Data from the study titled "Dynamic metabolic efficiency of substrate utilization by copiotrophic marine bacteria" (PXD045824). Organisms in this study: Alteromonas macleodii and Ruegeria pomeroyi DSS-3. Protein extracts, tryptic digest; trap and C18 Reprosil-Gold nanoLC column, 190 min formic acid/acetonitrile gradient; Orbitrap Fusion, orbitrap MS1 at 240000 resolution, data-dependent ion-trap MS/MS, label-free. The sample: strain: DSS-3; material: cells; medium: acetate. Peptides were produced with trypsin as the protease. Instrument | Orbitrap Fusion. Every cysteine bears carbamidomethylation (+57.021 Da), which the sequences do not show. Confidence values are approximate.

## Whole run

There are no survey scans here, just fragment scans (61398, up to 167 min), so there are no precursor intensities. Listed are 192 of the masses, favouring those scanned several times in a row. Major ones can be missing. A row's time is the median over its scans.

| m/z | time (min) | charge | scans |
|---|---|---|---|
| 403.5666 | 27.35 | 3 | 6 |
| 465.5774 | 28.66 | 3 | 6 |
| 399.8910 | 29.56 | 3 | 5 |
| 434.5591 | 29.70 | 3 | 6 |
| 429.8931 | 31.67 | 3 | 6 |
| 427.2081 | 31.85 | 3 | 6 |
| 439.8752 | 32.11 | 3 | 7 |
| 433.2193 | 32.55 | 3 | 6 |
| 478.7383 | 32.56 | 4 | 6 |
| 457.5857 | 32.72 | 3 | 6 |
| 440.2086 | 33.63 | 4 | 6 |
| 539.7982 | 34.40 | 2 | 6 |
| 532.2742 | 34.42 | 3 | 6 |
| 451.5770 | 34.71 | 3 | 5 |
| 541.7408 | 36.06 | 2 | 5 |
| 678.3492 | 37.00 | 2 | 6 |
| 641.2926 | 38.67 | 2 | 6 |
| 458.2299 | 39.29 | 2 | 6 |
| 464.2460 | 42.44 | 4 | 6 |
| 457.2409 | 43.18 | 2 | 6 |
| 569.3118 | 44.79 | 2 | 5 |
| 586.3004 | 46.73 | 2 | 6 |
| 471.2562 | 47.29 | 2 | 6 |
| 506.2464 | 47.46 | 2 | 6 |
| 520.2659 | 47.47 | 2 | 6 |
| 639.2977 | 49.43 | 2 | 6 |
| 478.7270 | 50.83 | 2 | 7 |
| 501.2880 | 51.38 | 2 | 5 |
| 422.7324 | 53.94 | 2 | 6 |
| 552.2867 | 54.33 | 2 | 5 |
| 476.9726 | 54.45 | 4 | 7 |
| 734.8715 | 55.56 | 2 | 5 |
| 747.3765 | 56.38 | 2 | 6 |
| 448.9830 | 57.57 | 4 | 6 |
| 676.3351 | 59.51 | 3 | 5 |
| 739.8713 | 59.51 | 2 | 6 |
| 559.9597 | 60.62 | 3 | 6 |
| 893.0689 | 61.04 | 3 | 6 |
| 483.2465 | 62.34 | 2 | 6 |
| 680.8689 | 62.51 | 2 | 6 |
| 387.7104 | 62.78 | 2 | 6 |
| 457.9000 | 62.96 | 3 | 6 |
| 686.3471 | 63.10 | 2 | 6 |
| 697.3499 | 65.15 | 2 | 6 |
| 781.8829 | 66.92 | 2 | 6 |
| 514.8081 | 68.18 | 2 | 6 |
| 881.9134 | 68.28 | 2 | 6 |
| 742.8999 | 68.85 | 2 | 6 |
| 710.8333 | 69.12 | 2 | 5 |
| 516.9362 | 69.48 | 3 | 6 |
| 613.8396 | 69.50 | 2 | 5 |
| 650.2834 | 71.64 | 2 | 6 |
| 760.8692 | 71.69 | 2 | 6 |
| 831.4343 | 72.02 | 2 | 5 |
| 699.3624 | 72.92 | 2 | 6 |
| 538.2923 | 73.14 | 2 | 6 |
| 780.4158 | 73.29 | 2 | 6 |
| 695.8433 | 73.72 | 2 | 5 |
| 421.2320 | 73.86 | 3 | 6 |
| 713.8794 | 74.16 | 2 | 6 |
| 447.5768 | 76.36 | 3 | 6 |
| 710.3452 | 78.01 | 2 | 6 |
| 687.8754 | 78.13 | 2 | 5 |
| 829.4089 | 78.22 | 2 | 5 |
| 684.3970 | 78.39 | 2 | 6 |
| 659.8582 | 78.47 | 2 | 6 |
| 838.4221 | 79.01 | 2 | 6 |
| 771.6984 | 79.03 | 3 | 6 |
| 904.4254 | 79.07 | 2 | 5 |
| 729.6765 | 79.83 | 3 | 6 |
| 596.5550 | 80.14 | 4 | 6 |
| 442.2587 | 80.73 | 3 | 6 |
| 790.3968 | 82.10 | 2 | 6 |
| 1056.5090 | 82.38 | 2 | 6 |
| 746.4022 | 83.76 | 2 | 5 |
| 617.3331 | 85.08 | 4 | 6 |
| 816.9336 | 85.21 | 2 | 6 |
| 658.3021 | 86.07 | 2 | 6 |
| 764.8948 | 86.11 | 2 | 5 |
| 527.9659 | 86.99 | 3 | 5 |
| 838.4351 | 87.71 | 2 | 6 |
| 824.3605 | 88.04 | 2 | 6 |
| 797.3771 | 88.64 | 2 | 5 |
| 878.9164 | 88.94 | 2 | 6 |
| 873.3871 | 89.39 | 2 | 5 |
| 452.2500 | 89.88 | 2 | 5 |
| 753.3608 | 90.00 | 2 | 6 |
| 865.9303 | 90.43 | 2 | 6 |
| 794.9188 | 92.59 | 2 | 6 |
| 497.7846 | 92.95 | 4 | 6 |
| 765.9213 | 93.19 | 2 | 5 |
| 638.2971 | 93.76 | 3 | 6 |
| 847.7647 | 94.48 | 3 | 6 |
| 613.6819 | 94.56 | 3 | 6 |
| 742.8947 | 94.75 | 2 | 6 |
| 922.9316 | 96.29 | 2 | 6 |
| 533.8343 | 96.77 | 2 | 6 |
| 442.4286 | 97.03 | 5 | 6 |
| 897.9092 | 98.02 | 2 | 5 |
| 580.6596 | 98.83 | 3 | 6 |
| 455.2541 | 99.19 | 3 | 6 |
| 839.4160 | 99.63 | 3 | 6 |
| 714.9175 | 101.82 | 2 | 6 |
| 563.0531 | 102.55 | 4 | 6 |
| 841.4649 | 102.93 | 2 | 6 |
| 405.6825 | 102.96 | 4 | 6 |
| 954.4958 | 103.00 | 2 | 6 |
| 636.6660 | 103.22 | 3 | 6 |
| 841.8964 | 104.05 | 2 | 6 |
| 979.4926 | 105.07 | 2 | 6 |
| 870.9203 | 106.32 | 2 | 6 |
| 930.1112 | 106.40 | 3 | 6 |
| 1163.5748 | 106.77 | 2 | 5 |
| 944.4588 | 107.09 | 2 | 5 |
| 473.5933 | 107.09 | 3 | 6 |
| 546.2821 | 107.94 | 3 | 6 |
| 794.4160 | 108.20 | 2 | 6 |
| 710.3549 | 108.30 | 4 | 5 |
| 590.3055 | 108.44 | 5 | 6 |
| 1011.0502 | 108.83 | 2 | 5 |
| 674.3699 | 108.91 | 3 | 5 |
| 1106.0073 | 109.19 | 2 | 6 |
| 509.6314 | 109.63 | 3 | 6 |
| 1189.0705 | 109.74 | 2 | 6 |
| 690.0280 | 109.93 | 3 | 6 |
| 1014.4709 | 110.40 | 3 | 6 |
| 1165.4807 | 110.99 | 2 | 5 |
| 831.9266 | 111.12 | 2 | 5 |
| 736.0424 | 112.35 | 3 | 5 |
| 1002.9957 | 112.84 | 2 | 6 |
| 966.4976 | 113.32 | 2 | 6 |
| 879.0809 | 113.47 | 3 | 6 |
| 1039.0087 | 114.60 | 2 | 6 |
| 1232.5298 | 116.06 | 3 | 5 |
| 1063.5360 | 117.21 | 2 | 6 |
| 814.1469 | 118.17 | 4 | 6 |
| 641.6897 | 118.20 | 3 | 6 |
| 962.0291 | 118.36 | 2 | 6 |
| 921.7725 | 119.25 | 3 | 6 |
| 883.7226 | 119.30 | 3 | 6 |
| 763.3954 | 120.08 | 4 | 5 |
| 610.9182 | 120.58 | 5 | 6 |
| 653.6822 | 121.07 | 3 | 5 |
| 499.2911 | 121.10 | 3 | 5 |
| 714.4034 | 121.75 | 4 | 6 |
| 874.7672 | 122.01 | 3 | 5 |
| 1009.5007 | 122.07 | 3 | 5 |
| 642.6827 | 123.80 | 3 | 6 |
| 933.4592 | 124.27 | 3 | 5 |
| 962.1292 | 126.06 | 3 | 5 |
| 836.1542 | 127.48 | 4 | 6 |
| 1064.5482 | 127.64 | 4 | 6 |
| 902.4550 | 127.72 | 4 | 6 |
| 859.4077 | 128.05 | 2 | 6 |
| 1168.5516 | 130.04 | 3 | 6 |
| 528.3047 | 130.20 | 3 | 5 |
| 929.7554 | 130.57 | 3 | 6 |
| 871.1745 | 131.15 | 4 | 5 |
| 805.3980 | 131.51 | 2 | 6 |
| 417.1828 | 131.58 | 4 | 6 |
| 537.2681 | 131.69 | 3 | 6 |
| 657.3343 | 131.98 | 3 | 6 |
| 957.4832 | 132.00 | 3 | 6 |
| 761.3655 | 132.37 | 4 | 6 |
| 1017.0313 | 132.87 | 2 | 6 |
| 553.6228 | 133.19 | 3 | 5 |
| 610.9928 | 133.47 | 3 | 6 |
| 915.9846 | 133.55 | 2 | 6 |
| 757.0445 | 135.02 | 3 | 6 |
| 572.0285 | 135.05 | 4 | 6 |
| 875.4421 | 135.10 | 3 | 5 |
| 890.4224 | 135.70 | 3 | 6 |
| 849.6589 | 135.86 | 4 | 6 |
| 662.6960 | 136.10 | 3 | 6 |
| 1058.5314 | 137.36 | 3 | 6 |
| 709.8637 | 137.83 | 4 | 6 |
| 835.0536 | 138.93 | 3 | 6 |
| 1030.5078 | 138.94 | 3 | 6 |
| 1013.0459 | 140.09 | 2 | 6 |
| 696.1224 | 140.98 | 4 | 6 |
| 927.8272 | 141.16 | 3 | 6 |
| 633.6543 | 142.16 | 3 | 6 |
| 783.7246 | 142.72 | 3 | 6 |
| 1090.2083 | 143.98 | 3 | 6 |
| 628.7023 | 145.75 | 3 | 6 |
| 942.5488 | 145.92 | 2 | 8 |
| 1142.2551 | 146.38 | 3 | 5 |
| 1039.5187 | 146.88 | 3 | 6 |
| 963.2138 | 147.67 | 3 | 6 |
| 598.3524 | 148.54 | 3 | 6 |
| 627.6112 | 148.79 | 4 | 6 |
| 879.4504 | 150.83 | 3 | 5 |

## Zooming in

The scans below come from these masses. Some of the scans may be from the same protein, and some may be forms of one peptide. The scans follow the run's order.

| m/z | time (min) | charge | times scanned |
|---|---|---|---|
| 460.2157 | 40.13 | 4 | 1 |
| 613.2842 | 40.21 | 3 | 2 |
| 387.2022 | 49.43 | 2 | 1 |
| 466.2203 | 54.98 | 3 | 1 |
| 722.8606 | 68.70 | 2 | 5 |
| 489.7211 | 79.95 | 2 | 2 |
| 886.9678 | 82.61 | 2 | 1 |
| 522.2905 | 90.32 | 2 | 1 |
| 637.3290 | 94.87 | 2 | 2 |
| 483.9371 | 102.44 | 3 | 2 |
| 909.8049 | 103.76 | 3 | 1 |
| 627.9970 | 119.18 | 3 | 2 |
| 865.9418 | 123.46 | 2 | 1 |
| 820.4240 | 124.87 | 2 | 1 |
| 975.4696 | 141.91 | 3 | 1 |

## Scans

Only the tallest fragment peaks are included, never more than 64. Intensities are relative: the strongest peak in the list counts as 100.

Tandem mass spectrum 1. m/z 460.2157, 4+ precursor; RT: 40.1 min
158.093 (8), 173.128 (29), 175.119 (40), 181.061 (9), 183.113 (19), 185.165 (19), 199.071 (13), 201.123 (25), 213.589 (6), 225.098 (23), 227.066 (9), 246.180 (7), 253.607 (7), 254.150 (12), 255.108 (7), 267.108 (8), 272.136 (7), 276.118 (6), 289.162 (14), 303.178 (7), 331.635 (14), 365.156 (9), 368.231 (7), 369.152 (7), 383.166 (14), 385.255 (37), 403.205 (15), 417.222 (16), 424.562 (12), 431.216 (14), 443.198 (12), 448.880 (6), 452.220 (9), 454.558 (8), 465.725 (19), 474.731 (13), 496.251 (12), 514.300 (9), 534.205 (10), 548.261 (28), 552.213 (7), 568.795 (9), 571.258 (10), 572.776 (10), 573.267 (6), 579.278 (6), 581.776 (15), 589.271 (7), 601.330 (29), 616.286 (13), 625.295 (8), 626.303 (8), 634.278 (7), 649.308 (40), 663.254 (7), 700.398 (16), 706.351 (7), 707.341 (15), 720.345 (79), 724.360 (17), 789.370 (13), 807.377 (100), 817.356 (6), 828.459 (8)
Candidate: HSGTLVEHSVDSEGNNR - 99%
From: Uncharacterized protein (SPO1185, Q5LU73)
Explained peaks:
158.093 8 y1-NH3
173.128 29 n/a
175.119 40 y1
181.061 9 n/a
183.113 19 n/a
185.165 19 n/a
199.071 13 n/a
201.123 25 n/a
213.589 6 n/a
225.098 23 b2
227.066 9 n/a
246.180 7 n/a
253.607 7 n/a
254.150 12 n/a
255.108 7 n/a
267.108 8 n/a
272.136 7 y2-NH3
276.118 6 n/a
289.162 14 y2
303.178 7 n/a
331.635 14 n/a
365.156 9 b4-H2O
368.231 7 n/a
369.152 7 n/a
383.166 14 b4
385.255 37 n/a
403.205 15 y3
417.222 16 n/a
424.562 12 n/a
431.216 14 b8^2+
443.198 12 y4-NH3
448.880 6 n/a
452.220 9 n/a
454.558 8 n/a
465.725 19 b9-H2O^2+
474.731 13 b9^2+
496.251 12 b5
514.300 9 n/a
534.205 10 n/a
548.261 28 n/a
552.213 7 n/a
568.795 9 n/a
571.258 10 y5-H2O
572.776 10 b11-H2O^2+
573.267 6 n/a
579.278 6 n/a
581.776 15 b11^2+
589.271 7 y5
601.330 29 n/a
616.286 13 b12-H2O^2+
625.295 8 b12^2+
626.303 8 n/a
634.278 7 n/a
649.308 40 n/a
663.254 7 n/a
700.398 16 n/a
706.351 7 b7-H2O
707.341 15 n/a
720.345 79 n/a
724.360 17 b7
789.370 13 n/a
807.377 100 y15^2+
817.356 6 n/a
828.459 8 n/a

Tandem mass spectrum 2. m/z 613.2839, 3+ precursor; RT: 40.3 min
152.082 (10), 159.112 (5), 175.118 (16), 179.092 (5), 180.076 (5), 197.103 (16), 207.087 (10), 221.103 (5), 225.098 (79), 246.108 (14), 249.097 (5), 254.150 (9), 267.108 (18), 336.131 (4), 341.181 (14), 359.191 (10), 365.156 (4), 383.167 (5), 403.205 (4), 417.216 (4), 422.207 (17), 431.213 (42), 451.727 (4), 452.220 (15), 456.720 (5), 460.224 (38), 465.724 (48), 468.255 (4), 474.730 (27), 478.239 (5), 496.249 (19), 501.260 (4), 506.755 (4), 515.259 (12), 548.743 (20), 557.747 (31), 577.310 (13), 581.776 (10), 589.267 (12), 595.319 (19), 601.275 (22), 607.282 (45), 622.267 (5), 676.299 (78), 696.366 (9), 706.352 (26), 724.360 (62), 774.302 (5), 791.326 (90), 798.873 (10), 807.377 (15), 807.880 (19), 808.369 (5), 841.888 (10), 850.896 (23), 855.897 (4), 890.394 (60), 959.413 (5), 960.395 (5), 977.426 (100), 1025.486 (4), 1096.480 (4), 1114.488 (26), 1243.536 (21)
Same neutral mass as scan 1, at another charge and at about the same time. Shared peaks include that scan's b7, b8^2+, b9^2+, b11^2+, y1, y3, y5 and y15^2+.
Candidate: HSGTLVEHSVDSEGNNR - 99%
From: Uncharacterized protein (SPO1185, Q5LU73)
Explained peaks:
152.082 10 n/a
159.112 5 n/a
175.118 16 y1
179.092 5 n/a
180.076 5 n/a
197.103 16 a2
207.087 10 b2-H2O
221.103 5 n/a
225.098 79 b2
246.108 14 SGT internal
249.097 5 EH-H2O internal
254.150 9 n/a
267.108 18 EH internal
336.131 4 n/a
341.181 14 n/a
359.191 10 SGTL internal
365.156 4 b4-H2O
383.167 5 b4
403.205 4 y3
417.216 4 n/a
422.207 17 b8-H2O^2+
431.213 42 b8^2+
451.727 4 n/a
452.220 15 n/a
456.720 5 n/a
460.224 38 y4
465.724 48 b9-H2O^2+
468.255 4 a5
474.730 27 b9^2+
478.239 5 b5-H2O
496.249 19 b5
501.260 4 n/a
506.755 4 n/a
515.259 12 b10-H2O^2+
548.743 20 y10-H2O^2+
557.747 31 y10^2+
577.310 13 b6-H2O
581.776 10 b11^2+
589.267 12 y5
595.319 19 b6
601.275 22 n/a
607.282 45 precursor-H2O^3+
622.267 5 y11^2+
676.299 78 y6
696.366 9 a7
706.352 26 b7-H2O
724.360 62 b7
774.302 5 y7-NH3
791.326 90 y7
798.873 10 n/a
807.377 15 y15^2+
807.880 19 y15^2+ 13C
808.369 5 n/a
841.888 10 y16-H2O^2+
850.896 23 y16^2+
855.897 4 n/a
890.394 60 y8
959.413 5 y9-H2O
960.395 5 y9-NH3
977.426 100 y9
1025.486 4 n/a
1096.480 4 y10-H2O
1114.488 26 y10
1243.536 21 y11

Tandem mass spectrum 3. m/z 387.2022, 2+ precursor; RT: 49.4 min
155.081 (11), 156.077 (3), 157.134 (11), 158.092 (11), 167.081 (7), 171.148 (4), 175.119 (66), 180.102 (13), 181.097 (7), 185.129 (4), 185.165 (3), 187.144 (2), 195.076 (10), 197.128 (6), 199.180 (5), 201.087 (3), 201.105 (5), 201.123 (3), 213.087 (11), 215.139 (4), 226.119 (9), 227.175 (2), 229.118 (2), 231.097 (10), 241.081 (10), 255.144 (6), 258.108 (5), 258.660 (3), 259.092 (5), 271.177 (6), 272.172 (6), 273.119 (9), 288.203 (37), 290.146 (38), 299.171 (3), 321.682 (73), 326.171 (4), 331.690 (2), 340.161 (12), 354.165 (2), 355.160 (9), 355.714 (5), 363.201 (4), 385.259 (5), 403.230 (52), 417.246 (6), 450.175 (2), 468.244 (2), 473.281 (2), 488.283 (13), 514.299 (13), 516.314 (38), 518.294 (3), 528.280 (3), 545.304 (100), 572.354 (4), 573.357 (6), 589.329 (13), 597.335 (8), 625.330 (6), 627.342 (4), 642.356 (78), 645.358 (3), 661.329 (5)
Candidate: MPGAELR - 99%
From: DNA-directed DNA polymerase (SPO3434, Q5LMX8)
Explained peaks:
155.081 11 PG internal
156.077 3 n/a
157.134 11 n/a
158.092 11 y1-NH3
167.081 7 n/a
171.148 4 n/a
175.119 66 y1
180.102 13 n/a
181.097 7 n/a
185.129 4 n/a
185.165 3 n/a
187.144 2 n/a
195.076 10 n/a
197.128 6 n/a
199.180 5 n/a
201.087 3 AE internal
201.105 5 a2
201.123 3 n/a
213.087 11 n/a
215.139 4 n/a
226.119 9 PGA internal
227.175 2 n/a
229.118 2 n/a
231.097 10 n/a
241.081 10 n/a
255.144 6 n/a
258.108 5 GAE internal
258.660 3 n/a
259.092 5 n/a
271.177 6 y2-NH3
272.172 6 n/a
273.119 9 n/a
288.203 37 y2
290.146 38 n/a
299.171 3 n/a
321.682 73 y6^2+
326.171 4 n/a
331.690 2 n/a
340.161 12 n/a
354.165 2 n/a
355.160 9 PGAE internal
355.714 5 n/a
363.201 4 n/a
385.259 5 n/a
403.230 52 n/a
417.246 6 y3
450.175 2 n/a
468.244 2 PGAEL internal
473.281 2 n/a
488.283 13 y4
514.299 13 n/a
516.314 38 n/a
518.294 3 n/a
528.280 3 y5-NH3
545.304 100 y5
572.354 4 n/a
573.357 6 n/a
589.329 13 n/a
597.335 8 n/a
625.330 6 y6-NH3
627.342 4 n/a
642.356 78 y6
645.358 3 n/a
661.329 5 n/a

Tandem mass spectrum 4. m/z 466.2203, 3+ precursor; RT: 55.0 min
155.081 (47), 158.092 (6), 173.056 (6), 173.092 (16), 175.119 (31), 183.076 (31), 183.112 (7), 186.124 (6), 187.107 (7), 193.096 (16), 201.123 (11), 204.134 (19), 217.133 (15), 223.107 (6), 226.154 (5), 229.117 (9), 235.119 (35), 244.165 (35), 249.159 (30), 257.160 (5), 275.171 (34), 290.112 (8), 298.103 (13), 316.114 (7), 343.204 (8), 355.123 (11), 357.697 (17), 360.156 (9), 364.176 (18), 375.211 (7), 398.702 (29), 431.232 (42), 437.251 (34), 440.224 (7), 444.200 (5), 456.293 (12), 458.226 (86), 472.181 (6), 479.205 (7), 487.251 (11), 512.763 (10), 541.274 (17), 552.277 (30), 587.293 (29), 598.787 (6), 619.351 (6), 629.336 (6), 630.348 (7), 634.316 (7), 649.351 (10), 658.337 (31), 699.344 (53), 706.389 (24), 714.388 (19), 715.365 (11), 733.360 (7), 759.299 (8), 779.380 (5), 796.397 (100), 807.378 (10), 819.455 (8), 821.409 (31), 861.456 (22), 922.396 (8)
Candidate: EADGYFARPDAGK - 99%
From: DNA-directed DNA polymerase (SPO3434, Q5LMX8)
Explained peaks:
155.081 47 n/a
158.092 6 n/a
173.056 6 n/a
173.092 16 a2
175.119 31 n/a
183.076 31 b2-H2O
183.112 7 n/a
186.124 6 y2-H2O
187.107 7 y2-NH3
193.096 16 n/a
201.123 11 n/a
204.134 19 y2
217.133 15 n/a
223.107 6 n/a
226.154 5 n/a
229.117 9 n/a
235.119 35 n/a
244.165 35 n/a
249.159 30 n/a
257.160 5 y3-H2O
275.171 34 y3
290.112 8 n/a
298.103 13 b3-H2O
316.114 7 b3
343.204 8 n/a
355.123 11 b4-H2O
357.697 17 y7^2+
360.156 9 n/a
364.176 18 n/a
375.211 7 FAR internal
398.702 29 n/a
431.232 42 y8^2+
437.251 34 n/a
440.224 7 ARPD internal
444.200 5 n/a
456.293 12 n/a
458.226 86 n/a
472.181 6 n/a
479.205 7 n/a
487.251 11 y5
512.763 10 y9^2+
541.274 17 y10^2+
552.277 30 n/a
587.293 29 n/a
598.787 6 y11^2+
619.351 6 n/a
629.336 6 n/a
630.348 7 n/a
634.316 7 n/a
649.351 10 n/a
658.337 31 n/a
699.344 53 n/a
706.389 24 n/a
714.388 19 y7
715.365 11 n/a
733.360 7 n/a
759.299 8 n/a
779.380 5 n/a
796.397 100 n/a
807.378 10 n/a
819.455 8 n/a
821.409 31 n/a
861.456 22 y8
922.396 8 n/a

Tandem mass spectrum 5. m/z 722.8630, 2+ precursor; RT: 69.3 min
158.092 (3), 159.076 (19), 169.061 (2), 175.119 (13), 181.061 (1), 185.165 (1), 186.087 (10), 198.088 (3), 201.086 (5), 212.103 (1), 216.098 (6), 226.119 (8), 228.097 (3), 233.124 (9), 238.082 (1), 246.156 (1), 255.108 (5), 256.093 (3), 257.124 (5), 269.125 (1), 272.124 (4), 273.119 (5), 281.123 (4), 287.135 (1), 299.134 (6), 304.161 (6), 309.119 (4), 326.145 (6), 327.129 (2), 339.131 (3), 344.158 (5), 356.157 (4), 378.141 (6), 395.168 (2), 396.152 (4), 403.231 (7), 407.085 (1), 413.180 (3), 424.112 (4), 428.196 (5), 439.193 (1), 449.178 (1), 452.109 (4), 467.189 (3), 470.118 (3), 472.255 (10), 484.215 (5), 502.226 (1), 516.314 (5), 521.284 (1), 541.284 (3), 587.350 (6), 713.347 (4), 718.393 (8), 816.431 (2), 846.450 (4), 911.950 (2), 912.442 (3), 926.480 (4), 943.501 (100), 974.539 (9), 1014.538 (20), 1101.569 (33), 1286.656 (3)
Candidate: SAGQSAPQMALVER - 99%
From: DNA-directed DNA polymerase (SPO3434, Q5LMX8)
Explained peaks:
158.092 3 y1-NH3
159.076 19 b2
169.061 2 n/a
175.119 13 y1
181.061 1 n/a
185.165 1 n/a
186.087 10 GQ internal
198.088 3 b3-H2O
201.086 5 n/a
212.103 1 n/a
216.098 6 b3
226.119 8 PQ internal
228.097 3 n/a
233.124 9 n/a
238.082 1 n/a
246.156 1 n/a
255.108 5 GQS-H2O internal
256.093 3 n/a
257.124 5 AGQ internal
269.125 1 n/a
272.124 4 n/a
273.119 5 GQS internal
281.123 4 n/a
287.135 1 y2-NH3
299.134 6 n/a
304.161 6 y2
309.119 4 n/a
326.145 6 b4-H2O
327.129 2 b4-NH3
339.131 3 n/a
344.158 5 b4
356.157 4 n/a
378.141 6 n/a
395.168 2 n/a
396.152 4 n/a
403.231 7 y3
407.085 1 n/a
413.180 3 b5-H2O
424.112 4 n/a
428.196 5 APQM internal
439.193 1 n/a
449.178 1 n/a
452.109 4 n/a
467.189 3 n/a
470.118 3 n/a
472.255 10 y8^2+
484.215 5 b6-H2O
502.226 1 b6
516.314 5 y4
521.284 1 n/a
541.284 3 PQMAL internal
587.350 6 y5
713.347 4 n/a
718.393 8 y6
816.431 2 n/a
846.450 4 y7
911.950 2 n/a
912.442 3 n/a
926.480 4 y8-NH3
943.501 100 y8
974.539 9 n/a
1014.538 20 y9
1101.569 33 y10
1286.656 3 y12

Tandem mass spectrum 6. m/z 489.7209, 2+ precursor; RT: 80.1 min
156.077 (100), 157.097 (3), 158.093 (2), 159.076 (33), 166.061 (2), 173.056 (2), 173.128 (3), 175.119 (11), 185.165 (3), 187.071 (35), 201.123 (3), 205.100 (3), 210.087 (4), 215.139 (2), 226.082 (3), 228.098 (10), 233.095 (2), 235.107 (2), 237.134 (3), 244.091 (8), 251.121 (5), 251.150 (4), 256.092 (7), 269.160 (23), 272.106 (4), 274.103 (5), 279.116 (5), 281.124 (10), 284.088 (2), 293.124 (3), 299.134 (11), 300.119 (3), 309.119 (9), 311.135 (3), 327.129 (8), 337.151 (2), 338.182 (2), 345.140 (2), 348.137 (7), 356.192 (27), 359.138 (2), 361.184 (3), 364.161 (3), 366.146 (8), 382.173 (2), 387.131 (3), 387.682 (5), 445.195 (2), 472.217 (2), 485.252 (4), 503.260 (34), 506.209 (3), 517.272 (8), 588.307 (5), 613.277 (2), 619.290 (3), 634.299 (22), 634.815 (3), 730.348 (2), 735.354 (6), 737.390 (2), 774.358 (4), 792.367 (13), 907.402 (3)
Candidate: not identified

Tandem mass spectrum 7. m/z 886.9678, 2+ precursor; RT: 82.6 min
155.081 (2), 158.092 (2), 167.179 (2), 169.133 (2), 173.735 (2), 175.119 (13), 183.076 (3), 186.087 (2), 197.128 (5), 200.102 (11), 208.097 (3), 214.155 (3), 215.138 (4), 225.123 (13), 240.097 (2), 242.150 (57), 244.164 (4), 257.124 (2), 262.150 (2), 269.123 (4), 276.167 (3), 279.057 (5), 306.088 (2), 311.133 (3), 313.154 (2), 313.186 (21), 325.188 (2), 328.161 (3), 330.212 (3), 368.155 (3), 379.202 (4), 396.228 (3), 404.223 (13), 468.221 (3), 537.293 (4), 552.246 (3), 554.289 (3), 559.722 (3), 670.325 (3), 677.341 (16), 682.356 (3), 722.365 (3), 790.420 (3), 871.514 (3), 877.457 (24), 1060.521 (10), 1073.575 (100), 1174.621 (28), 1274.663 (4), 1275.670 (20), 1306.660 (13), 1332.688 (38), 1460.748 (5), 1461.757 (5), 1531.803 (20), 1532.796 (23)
Candidate: LQAQGTTPVSLCIGATR - 99%
From: DNA-directed DNA polymerase (SPO3434, Q5LMX8)
Explained peaks:
155.081 2 n/a
158.092 2 y1-NH3
167.179 2 n/a
169.133 2 PV-CO internal
173.735 2 n/a
175.119 13 y1
183.076 3 n/a
186.087 2 QG internal
197.128 5 PV internal
200.102 11 QA internal
208.097 3 n/a
214.155 3 a2
215.138 4 n/a
225.123 13 b2-NH3
240.097 2 n/a
242.150 57 b2
244.164 4 n/a
257.124 2 AQG internal
262.150 2 n/a
269.123 4 n/a
276.167 3 y2
279.057 5 n/a
306.088 2 n/a
311.133 3 n/a
313.154 2 n/a
313.186 21 b3
325.188 2 n/a
328.161 3 QAQ internal
330.212 3 n/a
368.155 3 n/a
379.202 4 n/a
396.228 3 n/a
404.223 13 y4
468.221 3 n/a
537.293 4 y10^2+
552.246 3 n/a
554.289 3 n/a
559.722 3 n/a
670.325 3 n/a
677.341 16 y6
682.356 3 b7-H2O
722.365 3 y14-NH3^2+
790.420 3 y7
871.514 3 n/a
877.457 24 y8
1060.521 10 n/a
1073.575 100 y10
1174.621 28 y11
1274.663 4 n/a
1275.670 20 y12
1306.660 13 n/a
1332.688 38 y13
1460.748 5 y14
1461.757 5 y14 13C
1531.803 20 y15
1532.796 23 y15 13C

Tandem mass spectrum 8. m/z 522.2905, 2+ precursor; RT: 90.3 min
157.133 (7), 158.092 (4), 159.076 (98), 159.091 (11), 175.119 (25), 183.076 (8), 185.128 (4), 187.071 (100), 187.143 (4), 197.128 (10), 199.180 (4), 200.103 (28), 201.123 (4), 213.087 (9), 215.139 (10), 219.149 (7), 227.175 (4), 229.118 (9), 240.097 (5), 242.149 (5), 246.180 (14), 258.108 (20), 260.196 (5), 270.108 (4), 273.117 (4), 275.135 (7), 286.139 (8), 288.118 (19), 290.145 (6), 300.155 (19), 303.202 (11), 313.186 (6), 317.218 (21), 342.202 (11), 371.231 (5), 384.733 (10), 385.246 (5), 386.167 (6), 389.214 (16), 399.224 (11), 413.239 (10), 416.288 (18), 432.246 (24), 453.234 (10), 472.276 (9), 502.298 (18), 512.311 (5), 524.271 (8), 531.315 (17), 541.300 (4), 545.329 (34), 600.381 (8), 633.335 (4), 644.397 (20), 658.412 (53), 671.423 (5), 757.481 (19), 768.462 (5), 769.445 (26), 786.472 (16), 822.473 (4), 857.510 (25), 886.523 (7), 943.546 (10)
Candidate: DAAQLLDAVK - 99%
From: DNA-directed DNA polymerase (SPO3434, Q5LMX8)
Explained peaks:
157.133 7 n/a
158.092 4 n/a
159.076 98 a2
159.091 11 n/a
175.119 25 n/a
183.076 8 n/a
185.128 4 n/a
187.071 100 b2
187.143 4 n/a
197.128 10 n/a
199.180 4 LL-CO internal
200.103 28 AQ internal
201.123 4 LD-CO internal
213.087 9 n/a
215.139 10 n/a
219.149 7 n/a
227.175 4 LL internal
229.118 9 LD internal
240.097 5 b3-H2O
242.149 5 QL internal
246.180 14 y2
258.108 20 b3
260.196 5 n/a
270.108 4 n/a
273.117 4 n/a
275.135 7 n/a
286.139 8 DAV internal
288.118 19 n/a
290.145 6 n/a
300.155 19 LDA internal
303.202 11 n/a
313.186 6 AQL internal
317.218 21 y3
342.202 11 LLD internal
371.231 5 n/a
384.733 10 y7-H2O^2+
385.246 5 n/a
386.167 6 b4
389.214 16 n/a
399.224 11 LDAV internal
413.239 10 LLDA internal
416.288 18 n/a
432.246 24 y4
453.234 10 n/a
472.276 9 n/a
502.298 18 n/a
512.311 5 n/a
524.271 8 n/a
531.315 17 n/a
541.300 4 n/a
545.329 34 y5
600.381 8 n/a
633.335 4 n/a
644.397 20 n/a
658.412 53 y6
671.423 5 n/a
757.481 19 n/a
768.462 5 y7-H2O
769.445 26 y7-NH3
786.472 16 y7
822.473 4 n/a
857.510 25 y8
886.523 7 n/a
943.546 10 n/a
Looks chimeric with: TGELLDLGVK [z=2] - 288.118 -> b3; 303.202 -> y3; 416.288 -> y4; 531.315 -> y5; 644.397 -> y6; 757.481 -> y7; 886.523 -> y8; 943.546 -> y9

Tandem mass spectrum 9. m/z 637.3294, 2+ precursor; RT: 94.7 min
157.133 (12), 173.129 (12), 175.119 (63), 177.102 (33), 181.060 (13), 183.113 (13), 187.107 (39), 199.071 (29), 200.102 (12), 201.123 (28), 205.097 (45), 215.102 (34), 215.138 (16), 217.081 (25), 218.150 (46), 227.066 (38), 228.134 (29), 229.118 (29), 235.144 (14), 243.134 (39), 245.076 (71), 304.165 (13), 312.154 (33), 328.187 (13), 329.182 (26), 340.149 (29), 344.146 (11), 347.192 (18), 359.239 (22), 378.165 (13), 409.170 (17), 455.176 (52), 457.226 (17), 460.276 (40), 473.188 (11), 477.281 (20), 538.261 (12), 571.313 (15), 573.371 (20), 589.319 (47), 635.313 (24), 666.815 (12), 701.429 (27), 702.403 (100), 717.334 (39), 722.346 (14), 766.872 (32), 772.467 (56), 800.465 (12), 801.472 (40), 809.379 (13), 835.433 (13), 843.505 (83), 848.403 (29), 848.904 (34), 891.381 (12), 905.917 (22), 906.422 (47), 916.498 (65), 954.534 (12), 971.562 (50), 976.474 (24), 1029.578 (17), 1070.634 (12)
Candidate: EDIDVLELEAK - 99%
From: Uncharacterized protein (SPO1185, Q5LU73)
Explained peaks:
157.133 12 n/a
173.129 12 n/a
175.119 63 n/a
177.102 33 n/a
181.060 13 n/a
183.113 13 n/a
187.107 39 n/a
199.071 29 n/a
200.102 12 n/a
201.123 28 y2-NH3
205.097 45 n/a
215.102 34 n/a
215.138 16 n/a
217.081 25 a2
218.150 46 y2
227.066 38 b2-H2O
228.134 29 n/a
229.118 29 n/a
235.144 14 n/a
243.134 39 n/a
245.076 71 b2
304.165 13 n/a
312.154 33 n/a
328.187 13 IDV internal
329.182 26 y3-H2O
340.149 29 b3-H2O
344.146 11 DID internal
347.192 18 y3
359.239 22 n/a
378.165 13 n/a
409.170 17 n/a
455.176 52 b4-H2O
457.226 17 DVLE internal
460.276 40 y4
473.188 11 b4
477.281 20 n/a
538.261 12 n/a
571.313 15 y5-H2O
573.371 20 n/a
589.319 47 y5
635.313 24 n/a
666.815 12 n/a
701.429 27 n/a
702.403 100 y6
717.334 39 n/a
722.346 14 n/a
766.872 32 n/a
772.467 56 n/a
800.465 12 n/a
801.472 40 y7
809.379 13 n/a
835.433 13 n/a
843.505 83 n/a
848.403 29 n/a
848.904 34 n/a
891.381 12 n/a
905.917 22 n/a
906.422 47 n/a
916.498 65 y8
954.534 12 n/a
971.562 50 n/a
976.474 24 n/a
1029.578 17 y9
1070.634 12 n/a

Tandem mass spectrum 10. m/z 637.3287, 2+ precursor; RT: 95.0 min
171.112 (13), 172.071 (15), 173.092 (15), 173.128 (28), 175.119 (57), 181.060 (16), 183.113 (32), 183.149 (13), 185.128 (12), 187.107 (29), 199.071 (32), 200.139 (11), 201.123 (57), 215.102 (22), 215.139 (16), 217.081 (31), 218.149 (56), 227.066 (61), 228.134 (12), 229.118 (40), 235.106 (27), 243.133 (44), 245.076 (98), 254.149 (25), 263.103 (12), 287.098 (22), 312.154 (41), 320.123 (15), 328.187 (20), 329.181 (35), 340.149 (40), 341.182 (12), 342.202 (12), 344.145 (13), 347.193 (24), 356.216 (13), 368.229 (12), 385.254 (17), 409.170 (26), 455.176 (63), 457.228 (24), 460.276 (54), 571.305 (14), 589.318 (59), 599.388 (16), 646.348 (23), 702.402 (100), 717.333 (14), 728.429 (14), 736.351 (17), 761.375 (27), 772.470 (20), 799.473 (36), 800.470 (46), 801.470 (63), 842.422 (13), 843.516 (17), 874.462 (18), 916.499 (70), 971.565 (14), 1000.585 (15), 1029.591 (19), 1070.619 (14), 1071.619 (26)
Same precursor as scan 9 and at about the same time. Shared peaks include scan 9's b2, y2, y3, y4, y5, y6, y7 and y8.
Candidate: EDIDVLELEAK - 99%
From: Uncharacterized protein (SPO1185, Q5LU73)
Explained peaks:
171.112 13 n/a
172.071 15 n/a
173.092 15 n/a
173.128 28 n/a
175.119 57 n/a
181.060 16 n/a
183.113 32 n/a
183.149 13 n/a
185.128 12 n/a
187.107 29 DV-CO internal
199.071 32 n/a
200.139 11 y2-H2O
201.123 57 y2-NH3
215.102 22 DV internal
215.139 16 LE-CO internal
217.081 31 a2
218.149 56 y2
227.066 61 b2-H2O
228.134 12 n/a
229.118 40 DI internal
235.106 27 n/a
243.133 44 LE internal
245.076 98 b2
254.149 25 n/a
263.103 12 n/a
287.098 22 n/a
312.154 41 n/a
320.123 15 n/a
328.187 20 IDV internal
329.181 35 y3-H2O
340.149 40 b3-H2O
341.182 12 n/a
342.202 12 VLE internal
344.145 13 DID internal
347.193 24 y3
356.216 13 LEL internal
368.229 12 n/a
385.254 17 n/a
409.170 26 n/a
455.176 63 b4-H2O
457.228 24 DVLE internal
460.276 54 y4
571.305 14 y5-H2O
589.318 59 y5
599.388 16 n/a
646.348 23 n/a
702.402 100 y6
717.333 14 n/a
728.429 14 n/a
736.351 17 n/a
761.375 27 n/a
772.470 20 n/a
799.473 36 n/a
800.470 46 n/a
801.470 63 y7
842.422 13 n/a
843.516 17 n/a
874.462 18 n/a
916.499 70 y8
971.565 14 n/a
1000.585 15 n/a
1029.591 19 n/a
1070.619 14 n/a
1071.619 26 n/a

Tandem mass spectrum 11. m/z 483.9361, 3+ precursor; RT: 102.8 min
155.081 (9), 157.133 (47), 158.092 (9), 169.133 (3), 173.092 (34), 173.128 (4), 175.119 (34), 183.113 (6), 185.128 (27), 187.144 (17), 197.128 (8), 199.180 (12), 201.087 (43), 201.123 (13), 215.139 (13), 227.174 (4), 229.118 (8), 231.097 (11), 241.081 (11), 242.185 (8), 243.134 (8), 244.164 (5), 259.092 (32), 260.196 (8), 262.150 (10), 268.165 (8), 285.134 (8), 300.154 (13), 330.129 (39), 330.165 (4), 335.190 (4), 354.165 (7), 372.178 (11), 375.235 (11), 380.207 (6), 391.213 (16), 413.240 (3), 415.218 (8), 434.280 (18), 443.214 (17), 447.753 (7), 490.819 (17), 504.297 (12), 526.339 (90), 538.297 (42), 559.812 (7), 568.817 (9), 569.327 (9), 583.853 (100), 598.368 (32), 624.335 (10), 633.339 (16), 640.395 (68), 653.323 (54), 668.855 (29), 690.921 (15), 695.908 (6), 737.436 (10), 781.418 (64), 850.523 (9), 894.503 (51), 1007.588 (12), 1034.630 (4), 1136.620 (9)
Candidate: LAEEIIKDYLSR - 99%
From: Uncharacterized protein (SPO1185, Q5LU73)
Explained peaks:
155.081 9 n/a
157.133 47 a2
158.092 9 y1-NH3
169.133 3 n/a
173.092 34 n/a
173.128 4 n/a
175.119 34 y1
183.113 6 n/a
185.128 27 b2
187.144 17 n/a
197.128 8 n/a
199.180 12 n/a
201.087 43 n/a
201.123 13 n/a
215.139 13 n/a
227.174 4 n/a
229.118 8 n/a
231.097 11 n/a
241.081 11 n/a
242.185 8 n/a
243.134 8 n/a
244.164 5 n/a
259.092 32 n/a
260.196 8 n/a
262.150 10 y2
268.165 8 n/a
285.134 8 n/a
300.154 13 n/a
330.129 39 AEE internal
330.165 4 n/a
335.190 4 n/a
354.165 7 EEI-H2O internal
372.178 11 EEI internal
375.235 11 y3
380.207 6 n/a
391.213 16 y6^2+
413.240 3 n/a
415.218 8 a4
434.280 18 n/a
443.214 17 b4
447.753 7 y7^2+
490.819 17 n/a
504.297 12 y8^2+
526.339 90 n/a
538.297 42 y4
559.812 7 y9-H2O^2+
568.817 9 y9^2+
569.327 9 n/a
583.853 100 n/a
598.368 32 n/a
624.335 10 y10-H2O^2+
633.339 16 y10^2+
640.395 68 n/a
653.323 54 y5
668.855 29 y11^2+
690.921 15 n/a
695.908 6 n/a
737.436 10 n/a
781.418 64 y6
850.523 9 n/a
894.503 51 y7
1007.588 12 y8
1034.630 4 n/a
1136.620 9 y9

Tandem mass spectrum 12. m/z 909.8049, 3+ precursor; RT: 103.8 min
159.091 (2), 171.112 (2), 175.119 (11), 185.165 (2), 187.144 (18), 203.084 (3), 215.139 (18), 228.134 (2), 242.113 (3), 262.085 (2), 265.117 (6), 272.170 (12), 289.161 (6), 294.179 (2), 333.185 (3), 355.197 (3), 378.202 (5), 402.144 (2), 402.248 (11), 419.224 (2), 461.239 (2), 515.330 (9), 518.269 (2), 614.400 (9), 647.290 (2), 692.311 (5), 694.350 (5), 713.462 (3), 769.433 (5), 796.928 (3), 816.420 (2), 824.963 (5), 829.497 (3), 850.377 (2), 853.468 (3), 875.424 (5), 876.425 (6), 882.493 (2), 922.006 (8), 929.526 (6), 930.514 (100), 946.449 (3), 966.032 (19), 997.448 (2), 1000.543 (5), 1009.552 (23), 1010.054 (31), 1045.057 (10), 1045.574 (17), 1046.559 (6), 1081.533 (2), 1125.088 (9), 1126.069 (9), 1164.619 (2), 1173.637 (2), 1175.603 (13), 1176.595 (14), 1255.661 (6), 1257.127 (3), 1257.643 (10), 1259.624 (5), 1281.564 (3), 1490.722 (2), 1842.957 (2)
Candidate: TLYTCASAPGGPSQGIGALRPPVFGPR - 90%
From: DNA-directed DNA polymerase (SPO3434, Q5LMX8)
Explained peaks:
159.091 2 n/a
171.112 2 GI internal
175.119 11 y1
185.165 2 n/a
187.144 18 a2
203.084 3 n/a
215.139 18 b2
228.134 2 GIG internal
242.113 3 GPS internal
262.085 2 TC internal
265.117 6 YT internal
272.170 12 y2
289.161 6 n/a
294.179 2 PPV internal
333.185 3 n/a
355.197 3 n/a
378.202 5 b3
402.144 2 n/a
402.248 11 n/a
419.224 2 n/a
461.239 2 b4-H2O
515.330 9 n/a
518.269 2 n/a
614.400 9 n/a
647.290 2 n/a
692.311 5 b6-H2O
694.350 5 n/a
713.462 3 n/a
769.433 5 y7
796.928 3 n/a
816.420 2 n/a
824.963 5 y16^2+
829.497 3 n/a
850.377 2 b8-H2O
853.468 3 y17^2+
875.424 5 n/a
876.425 6 n/a
882.493 2 n/a
922.006 8 y19-NH3^2+
929.526 6 n/a
930.514 100 y19^2+
946.449 3 n/a
966.032 19 y20^2+
997.448 2 n/a
1000.543 5 y21-H2O^2+
1009.552 23 y21^2+
1010.054 31 y21^2+ 13C
1045.057 10 y22^2+
1045.574 17 n/a
1046.559 6 n/a
1081.533 2 n/a
1125.088 9 y23^2+
1126.069 9 n/a
1164.619 2 n/a
1173.637 2 n/a
1175.603 13 y24^2+
1176.595 14 n/a
1255.661 6 n/a
1257.127 3 y25^2+
1257.643 10 n/a
1259.624 5 n/a
1281.564 3 n/a
1490.722 2 n/a
1842.957 2 n/a
Looks chimeric with: GGASSGVFAGLNCGSGSSDQTDVVILNR [z=3] - 289.161 -> y2; 402.248 -> y3; 515.330 -> y4; 614.400 -> y5; 713.462 -> y6

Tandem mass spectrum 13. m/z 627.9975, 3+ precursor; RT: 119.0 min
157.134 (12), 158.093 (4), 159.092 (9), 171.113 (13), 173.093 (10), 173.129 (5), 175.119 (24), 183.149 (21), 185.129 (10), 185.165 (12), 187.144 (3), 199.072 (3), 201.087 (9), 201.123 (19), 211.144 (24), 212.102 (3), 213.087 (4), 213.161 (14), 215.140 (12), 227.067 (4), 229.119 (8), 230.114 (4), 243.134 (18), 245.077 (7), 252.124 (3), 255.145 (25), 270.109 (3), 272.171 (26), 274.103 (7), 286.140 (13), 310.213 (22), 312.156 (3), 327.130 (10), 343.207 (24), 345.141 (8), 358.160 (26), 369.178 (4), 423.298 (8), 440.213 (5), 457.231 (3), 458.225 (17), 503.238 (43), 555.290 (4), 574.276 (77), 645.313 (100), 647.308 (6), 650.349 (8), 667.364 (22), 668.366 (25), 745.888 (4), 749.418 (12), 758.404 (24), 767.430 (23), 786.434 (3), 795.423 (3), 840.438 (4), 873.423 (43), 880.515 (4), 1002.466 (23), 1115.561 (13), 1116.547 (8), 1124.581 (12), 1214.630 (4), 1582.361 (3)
Candidate: LGDTAPLVLEDIAACAPR - 99%
From: DNA-directed DNA polymerase (SPO3434, Q5LMX8)
Explained peaks:
157.134 12 IA-CO internal
158.093 4 y1-NH3
159.092 9 n/a
171.113 13 b2
173.093 10 TA internal
173.129 5 n/a
175.119 24 y1
183.149 21 PL-CO internal
185.129 10 IA internal
185.165 12 LV-CO internal
187.144 3 n/a
199.072 3 n/a
201.087 9 n/a
201.123 19 DI-CO internal
211.144 24 PL internal
212.102 3 n/a
213.087 4 n/a
213.161 14 LV internal
215.140 12 LE-CO internal
227.067 4 ED-H2O internal
229.119 8 DI internal
230.114 4 n/a
243.134 18 LE internal
245.077 7 ED internal
252.124 3 y4^2+
255.145 25 y2-NH3
270.109 3 n/a
272.171 26 y2
274.103 7 GDT internal
286.140 13 b3
310.213 22 PLV internal
312.156 3 n/a
327.130 10 n/a
343.207 24 y3
345.141 8 GDTA internal
358.160 26 LED internal
369.178 4 b4-H2O
423.298 8 PLVL internal
440.213 5 b5-H2O
457.231 3 VLED internal
458.225 17 b5
503.238 43 y4
555.290 4 n/a
574.276 77 y5
645.313 100 y6
647.308 6 n/a
650.349 8 b7-H2O
667.364 22 PLVLED internal
668.366 25 b7
745.888 4 n/a
749.418 12 b8-H2O
758.404 24 y7
767.430 23 b8
786.434 3 n/a
795.423 3 n/a
840.438 4 n/a
873.423 43 y8
880.515 4 b9
1002.466 23 y9
1115.561 13 y10
1116.547 8 n/a
1124.581 12 b11
1214.630 4 y11
1582.361 3 n/a

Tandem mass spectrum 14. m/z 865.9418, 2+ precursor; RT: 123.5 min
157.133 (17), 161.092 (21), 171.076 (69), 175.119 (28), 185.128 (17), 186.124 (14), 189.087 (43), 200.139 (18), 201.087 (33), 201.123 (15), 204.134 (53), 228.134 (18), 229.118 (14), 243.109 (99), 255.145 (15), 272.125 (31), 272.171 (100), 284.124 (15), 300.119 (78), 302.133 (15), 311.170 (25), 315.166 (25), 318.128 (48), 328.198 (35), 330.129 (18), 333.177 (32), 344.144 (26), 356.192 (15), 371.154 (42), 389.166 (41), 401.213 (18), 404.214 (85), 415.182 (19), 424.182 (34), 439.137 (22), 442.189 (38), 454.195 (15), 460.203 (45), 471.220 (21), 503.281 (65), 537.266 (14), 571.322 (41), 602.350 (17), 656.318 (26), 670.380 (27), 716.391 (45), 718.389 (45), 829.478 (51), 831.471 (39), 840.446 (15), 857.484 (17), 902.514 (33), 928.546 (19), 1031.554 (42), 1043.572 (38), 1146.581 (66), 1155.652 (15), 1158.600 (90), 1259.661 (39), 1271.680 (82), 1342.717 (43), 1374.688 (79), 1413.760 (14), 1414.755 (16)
Candidate: STEAALDDVLNVVAEGK - 99%
From: DNA-directed DNA polymerase (SPO3434, Q5LMX8)
Explained peaks:
157.133 17 AL-CO internal
161.092 21 a2
171.076 69 b2-H2O
175.119 28 n/a
185.128 17 AL internal
186.124 14 y2-H2O
189.087 43 b2
200.139 18 LN-CO internal
201.087 33 EA internal
201.123 15 LD-CO internal
204.134 53 y2
228.134 18 LN internal
229.118 14 LD internal
243.109 99 n/a
255.145 15 n/a
272.125 31 EAA internal
272.171 100 n/a
284.124 15 TEA-H2O internal
300.119 78 b3-H2O
302.133 15 TEA internal
311.170 25 n/a
315.166 25 y3-H2O
318.128 48 b3
328.198 35 n/a
330.129 18 DDV internal
333.177 32 y3
344.144 26 LDD internal
356.192 15 n/a
371.154 42 b4-H2O
389.166 41 b4
401.213 18 n/a
404.214 85 y4
415.182 19 ALDD internal
424.182 34 n/a
439.137 22 n/a
442.189 38 b5-H2O
454.195 15 n/a
460.203 45 b5
471.220 21 n/a
503.281 65 y5
537.266 14 n/a
571.322 41 n/a
602.350 17 y6
656.318 26 n/a
670.380 27 n/a
716.391 45 y7
718.389 45 n/a
829.478 51 y8
831.471 39 n/a
840.446 15 n/a
857.484 17 n/a
902.514 33 n/a
928.546 19 y9
1031.554 42 n/a
1043.572 38 y10
1146.581 66 n/a
1155.652 15 n/a
1158.600 90 y11
1259.661 39 n/a
1271.680 82 y12
1342.717 43 y13
1374.688 79 n/a
1413.760 14 y14
1414.755 16 y14 13C
Looks chimeric with: AGNIDLDEALFGLEPR [z=2] - 175.119 -> y1; 243.109 -> b3; 272.171 -> y2; 356.192 -> b4; 401.213 -> y3; 471.220 -> b5; 571.322 -> y5; 718.389 -> y6; 831.471 -> y7; 902.514 -> y8; 1031.554 -> y9; 1146.581 -> y10; 1259.661 -> y11; 1374.688 -> y12

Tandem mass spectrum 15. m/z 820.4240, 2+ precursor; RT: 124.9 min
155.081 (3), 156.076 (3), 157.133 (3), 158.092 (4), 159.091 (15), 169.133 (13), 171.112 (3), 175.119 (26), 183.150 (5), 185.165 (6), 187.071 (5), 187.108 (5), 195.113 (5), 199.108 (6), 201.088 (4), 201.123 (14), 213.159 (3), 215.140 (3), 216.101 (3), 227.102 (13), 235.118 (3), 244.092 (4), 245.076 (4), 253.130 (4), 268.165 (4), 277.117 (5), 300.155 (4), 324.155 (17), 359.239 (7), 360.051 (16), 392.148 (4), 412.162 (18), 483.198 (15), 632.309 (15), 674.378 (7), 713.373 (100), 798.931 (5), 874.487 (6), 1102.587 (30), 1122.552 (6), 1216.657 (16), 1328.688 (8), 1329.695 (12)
Candidate: DVPPEPMTVLSDLAR - 99%
From: DNA-directed DNA polymerase (SPO3434, Q5LMX8)
Explained peaks:
155.081 3 n/a
156.076 3 n/a
157.133 3 n/a
158.092 4 y1-NH3
159.091 15 n/a
169.133 13 n/a
171.112 3 n/a
175.119 26 y1
183.150 5 n/a
185.165 6 VL-CO internal
187.071 5 n/a
187.108 5 a2
195.113 5 PP internal
199.108 6 PE-CO internal
201.088 4 n/a
201.123 14 TV internal
213.159 3 VL internal
215.140 3 n/a
216.101 3 n/a
227.102 13 PE internal
235.118 3 n/a
244.092 4 n/a
245.076 4 n/a
253.130 4 n/a
268.165 4 n/a
277.117 5 n/a
300.155 4 DLA internal
324.155 17 PPE internal
359.239 7 y3
360.051 16 n/a
392.148 4 n/a
412.162 18 n/a
483.198 15 n/a
632.309 15 n/a
674.378 7 y6
713.373 100 y13^2+
798.931 5 n/a
874.487 6 y8
1102.587 30 y10
1122.552 6 n/a
1216.657 16 n/a
1328.688 8 y12
1329.695 12 y12 13C

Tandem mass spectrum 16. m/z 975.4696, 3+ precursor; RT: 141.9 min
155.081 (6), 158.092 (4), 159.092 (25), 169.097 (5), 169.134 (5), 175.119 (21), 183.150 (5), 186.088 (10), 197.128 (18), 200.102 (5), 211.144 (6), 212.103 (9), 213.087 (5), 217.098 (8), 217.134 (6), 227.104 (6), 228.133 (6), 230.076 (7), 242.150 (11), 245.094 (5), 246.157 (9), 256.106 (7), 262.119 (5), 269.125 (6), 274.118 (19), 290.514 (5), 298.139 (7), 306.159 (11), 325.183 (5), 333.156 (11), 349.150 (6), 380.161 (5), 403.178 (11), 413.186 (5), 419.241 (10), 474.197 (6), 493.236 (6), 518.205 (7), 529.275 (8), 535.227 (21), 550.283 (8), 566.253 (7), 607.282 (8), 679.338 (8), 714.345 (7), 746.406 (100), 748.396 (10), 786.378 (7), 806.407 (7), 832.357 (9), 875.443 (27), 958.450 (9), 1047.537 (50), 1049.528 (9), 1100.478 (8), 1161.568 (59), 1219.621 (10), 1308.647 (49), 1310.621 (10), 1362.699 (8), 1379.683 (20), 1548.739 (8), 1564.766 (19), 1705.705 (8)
Candidate: WSFNPAEGPNLFGQAFNATEPVMLMR - 99%
From: Uncharacterized protein (SPO1185, Q5LU73)
Explained peaks:
155.081 6 GP internal
158.092 4 y1-NH3
159.092 25 immonium W
169.097 5 PA internal
169.134 5 PV-CO internal
175.119 21 y1
183.150 5 n/a
186.088 10 GQ internal
197.128 18 PV internal
200.102 5 QA internal
211.144 6 n/a
212.103 9 NP internal
213.087 5 n/a
217.098 8 n/a
217.134 6 n/a
227.104 6 EP internal
228.133 6 NL internal
230.076 7 n/a
242.150 11 n/a
245.094 5 n/a
246.157 9 n/a
256.106 7 b2-H2O
262.119 5 FN internal
269.125 6 GPN internal
274.118 19 b2
290.514 5 n/a
298.139 7 PAE internal
306.159 11 y2
325.183 5 y5^2+
333.156 11 FGQ internal
349.150 6 SFN internal
380.161 5 n/a
403.178 11 b3-H2O
413.186 5 n/a
419.241 10 y3
474.197 6 n/a
493.236 6 n/a
518.205 7 b4-NH3
529.275 8 PNLFG internal
535.227 21 b4
550.283 8 y4
566.253 7 PAEGPN internal
607.282 8 n/a
679.338 8 n/a
714.345 7 n/a
746.406 100 y6
748.396 10 n/a
786.378 7 n/a
806.407 7 n/a
832.357 9 b7
875.443 27 y7
958.450 9 n/a
1047.537 50 y9
1049.528 9 n/a
1100.478 8 b10
1161.568 59 y10
1219.621 10 n/a
1308.647 49 y11
1310.621 10 n/a
1362.699 8 n/a
1379.683 20 y12
1548.739 8 n/a
1564.766 19 y14
1705.705 8 n/a

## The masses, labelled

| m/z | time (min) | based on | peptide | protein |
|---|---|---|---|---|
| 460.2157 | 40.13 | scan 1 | HSGTLVEHSVDSEGNNR | Uncharacterized protein (Q5LU73) |
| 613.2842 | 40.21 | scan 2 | HSGTLVEHSVDSEGNNR | Uncharacterized protein (Q5LU73) |
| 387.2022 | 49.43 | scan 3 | MPGAELR | DNA-directed DNA polymerase (Q5LMX8) |
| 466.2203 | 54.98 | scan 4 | EADGYFARPDAGK | DNA-directed DNA polymerase (Q5LMX8) |
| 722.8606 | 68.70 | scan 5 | SAGQSAPQMALVER | DNA-directed DNA polymerase (Q5LMX8) |
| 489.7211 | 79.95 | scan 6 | not assigned | - |
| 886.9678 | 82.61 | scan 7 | LQAQGTTPVSLCIGATR | DNA-directed DNA polymerase (Q5LMX8) |
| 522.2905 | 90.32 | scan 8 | DAAQLLDAVK | DNA-directed DNA polymerase (Q5LMX8) |
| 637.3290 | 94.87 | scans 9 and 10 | EDIDVLELEAK | Uncharacterized protein (Q5LU73) |
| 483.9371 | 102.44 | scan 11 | LAEEIIKDYLSR | Uncharacterized protein (Q5LU73) |
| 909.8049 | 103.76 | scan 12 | TLYTCASAPGGPSQGIGALRPPVFGPR | DNA-directed DNA polymerase (Q5LMX8) |
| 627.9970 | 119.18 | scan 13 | LGDTAPLVLEDIAACAPR | DNA-directed DNA polymerase (Q5LMX8) |
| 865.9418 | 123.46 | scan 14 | STEAALDDVLNVVAEGK | DNA-directed DNA polymerase (Q5LMX8) |
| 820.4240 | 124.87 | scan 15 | DVPPEPMTVLSDLAR | DNA-directed DNA polymerase (Q5LMX8) |
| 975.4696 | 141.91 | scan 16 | WSFNPAEGPNLFGQAFNATEPVMLMR | Uncharacterized protein (Q5LU73) |

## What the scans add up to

- Scans 1, 2, 9, 10, 11 and 16: 4 peptides of Uncharacterized protein (SPO1185, Q5LU73). These scans cover residues 138-180, 201-211 and 230-241 of its 266 residues.
- Scans 3, 4, 5, 7, 8, 12, 13, 14 and 15: 9 peptides of DNA-directed DNA polymerase (SPO3434, Q5LMX8). These scans cover residues 7-19, 57-63, 65-74, 161-175, 194-228, 239-255, 259-285 and 317-330 of its 342 residues.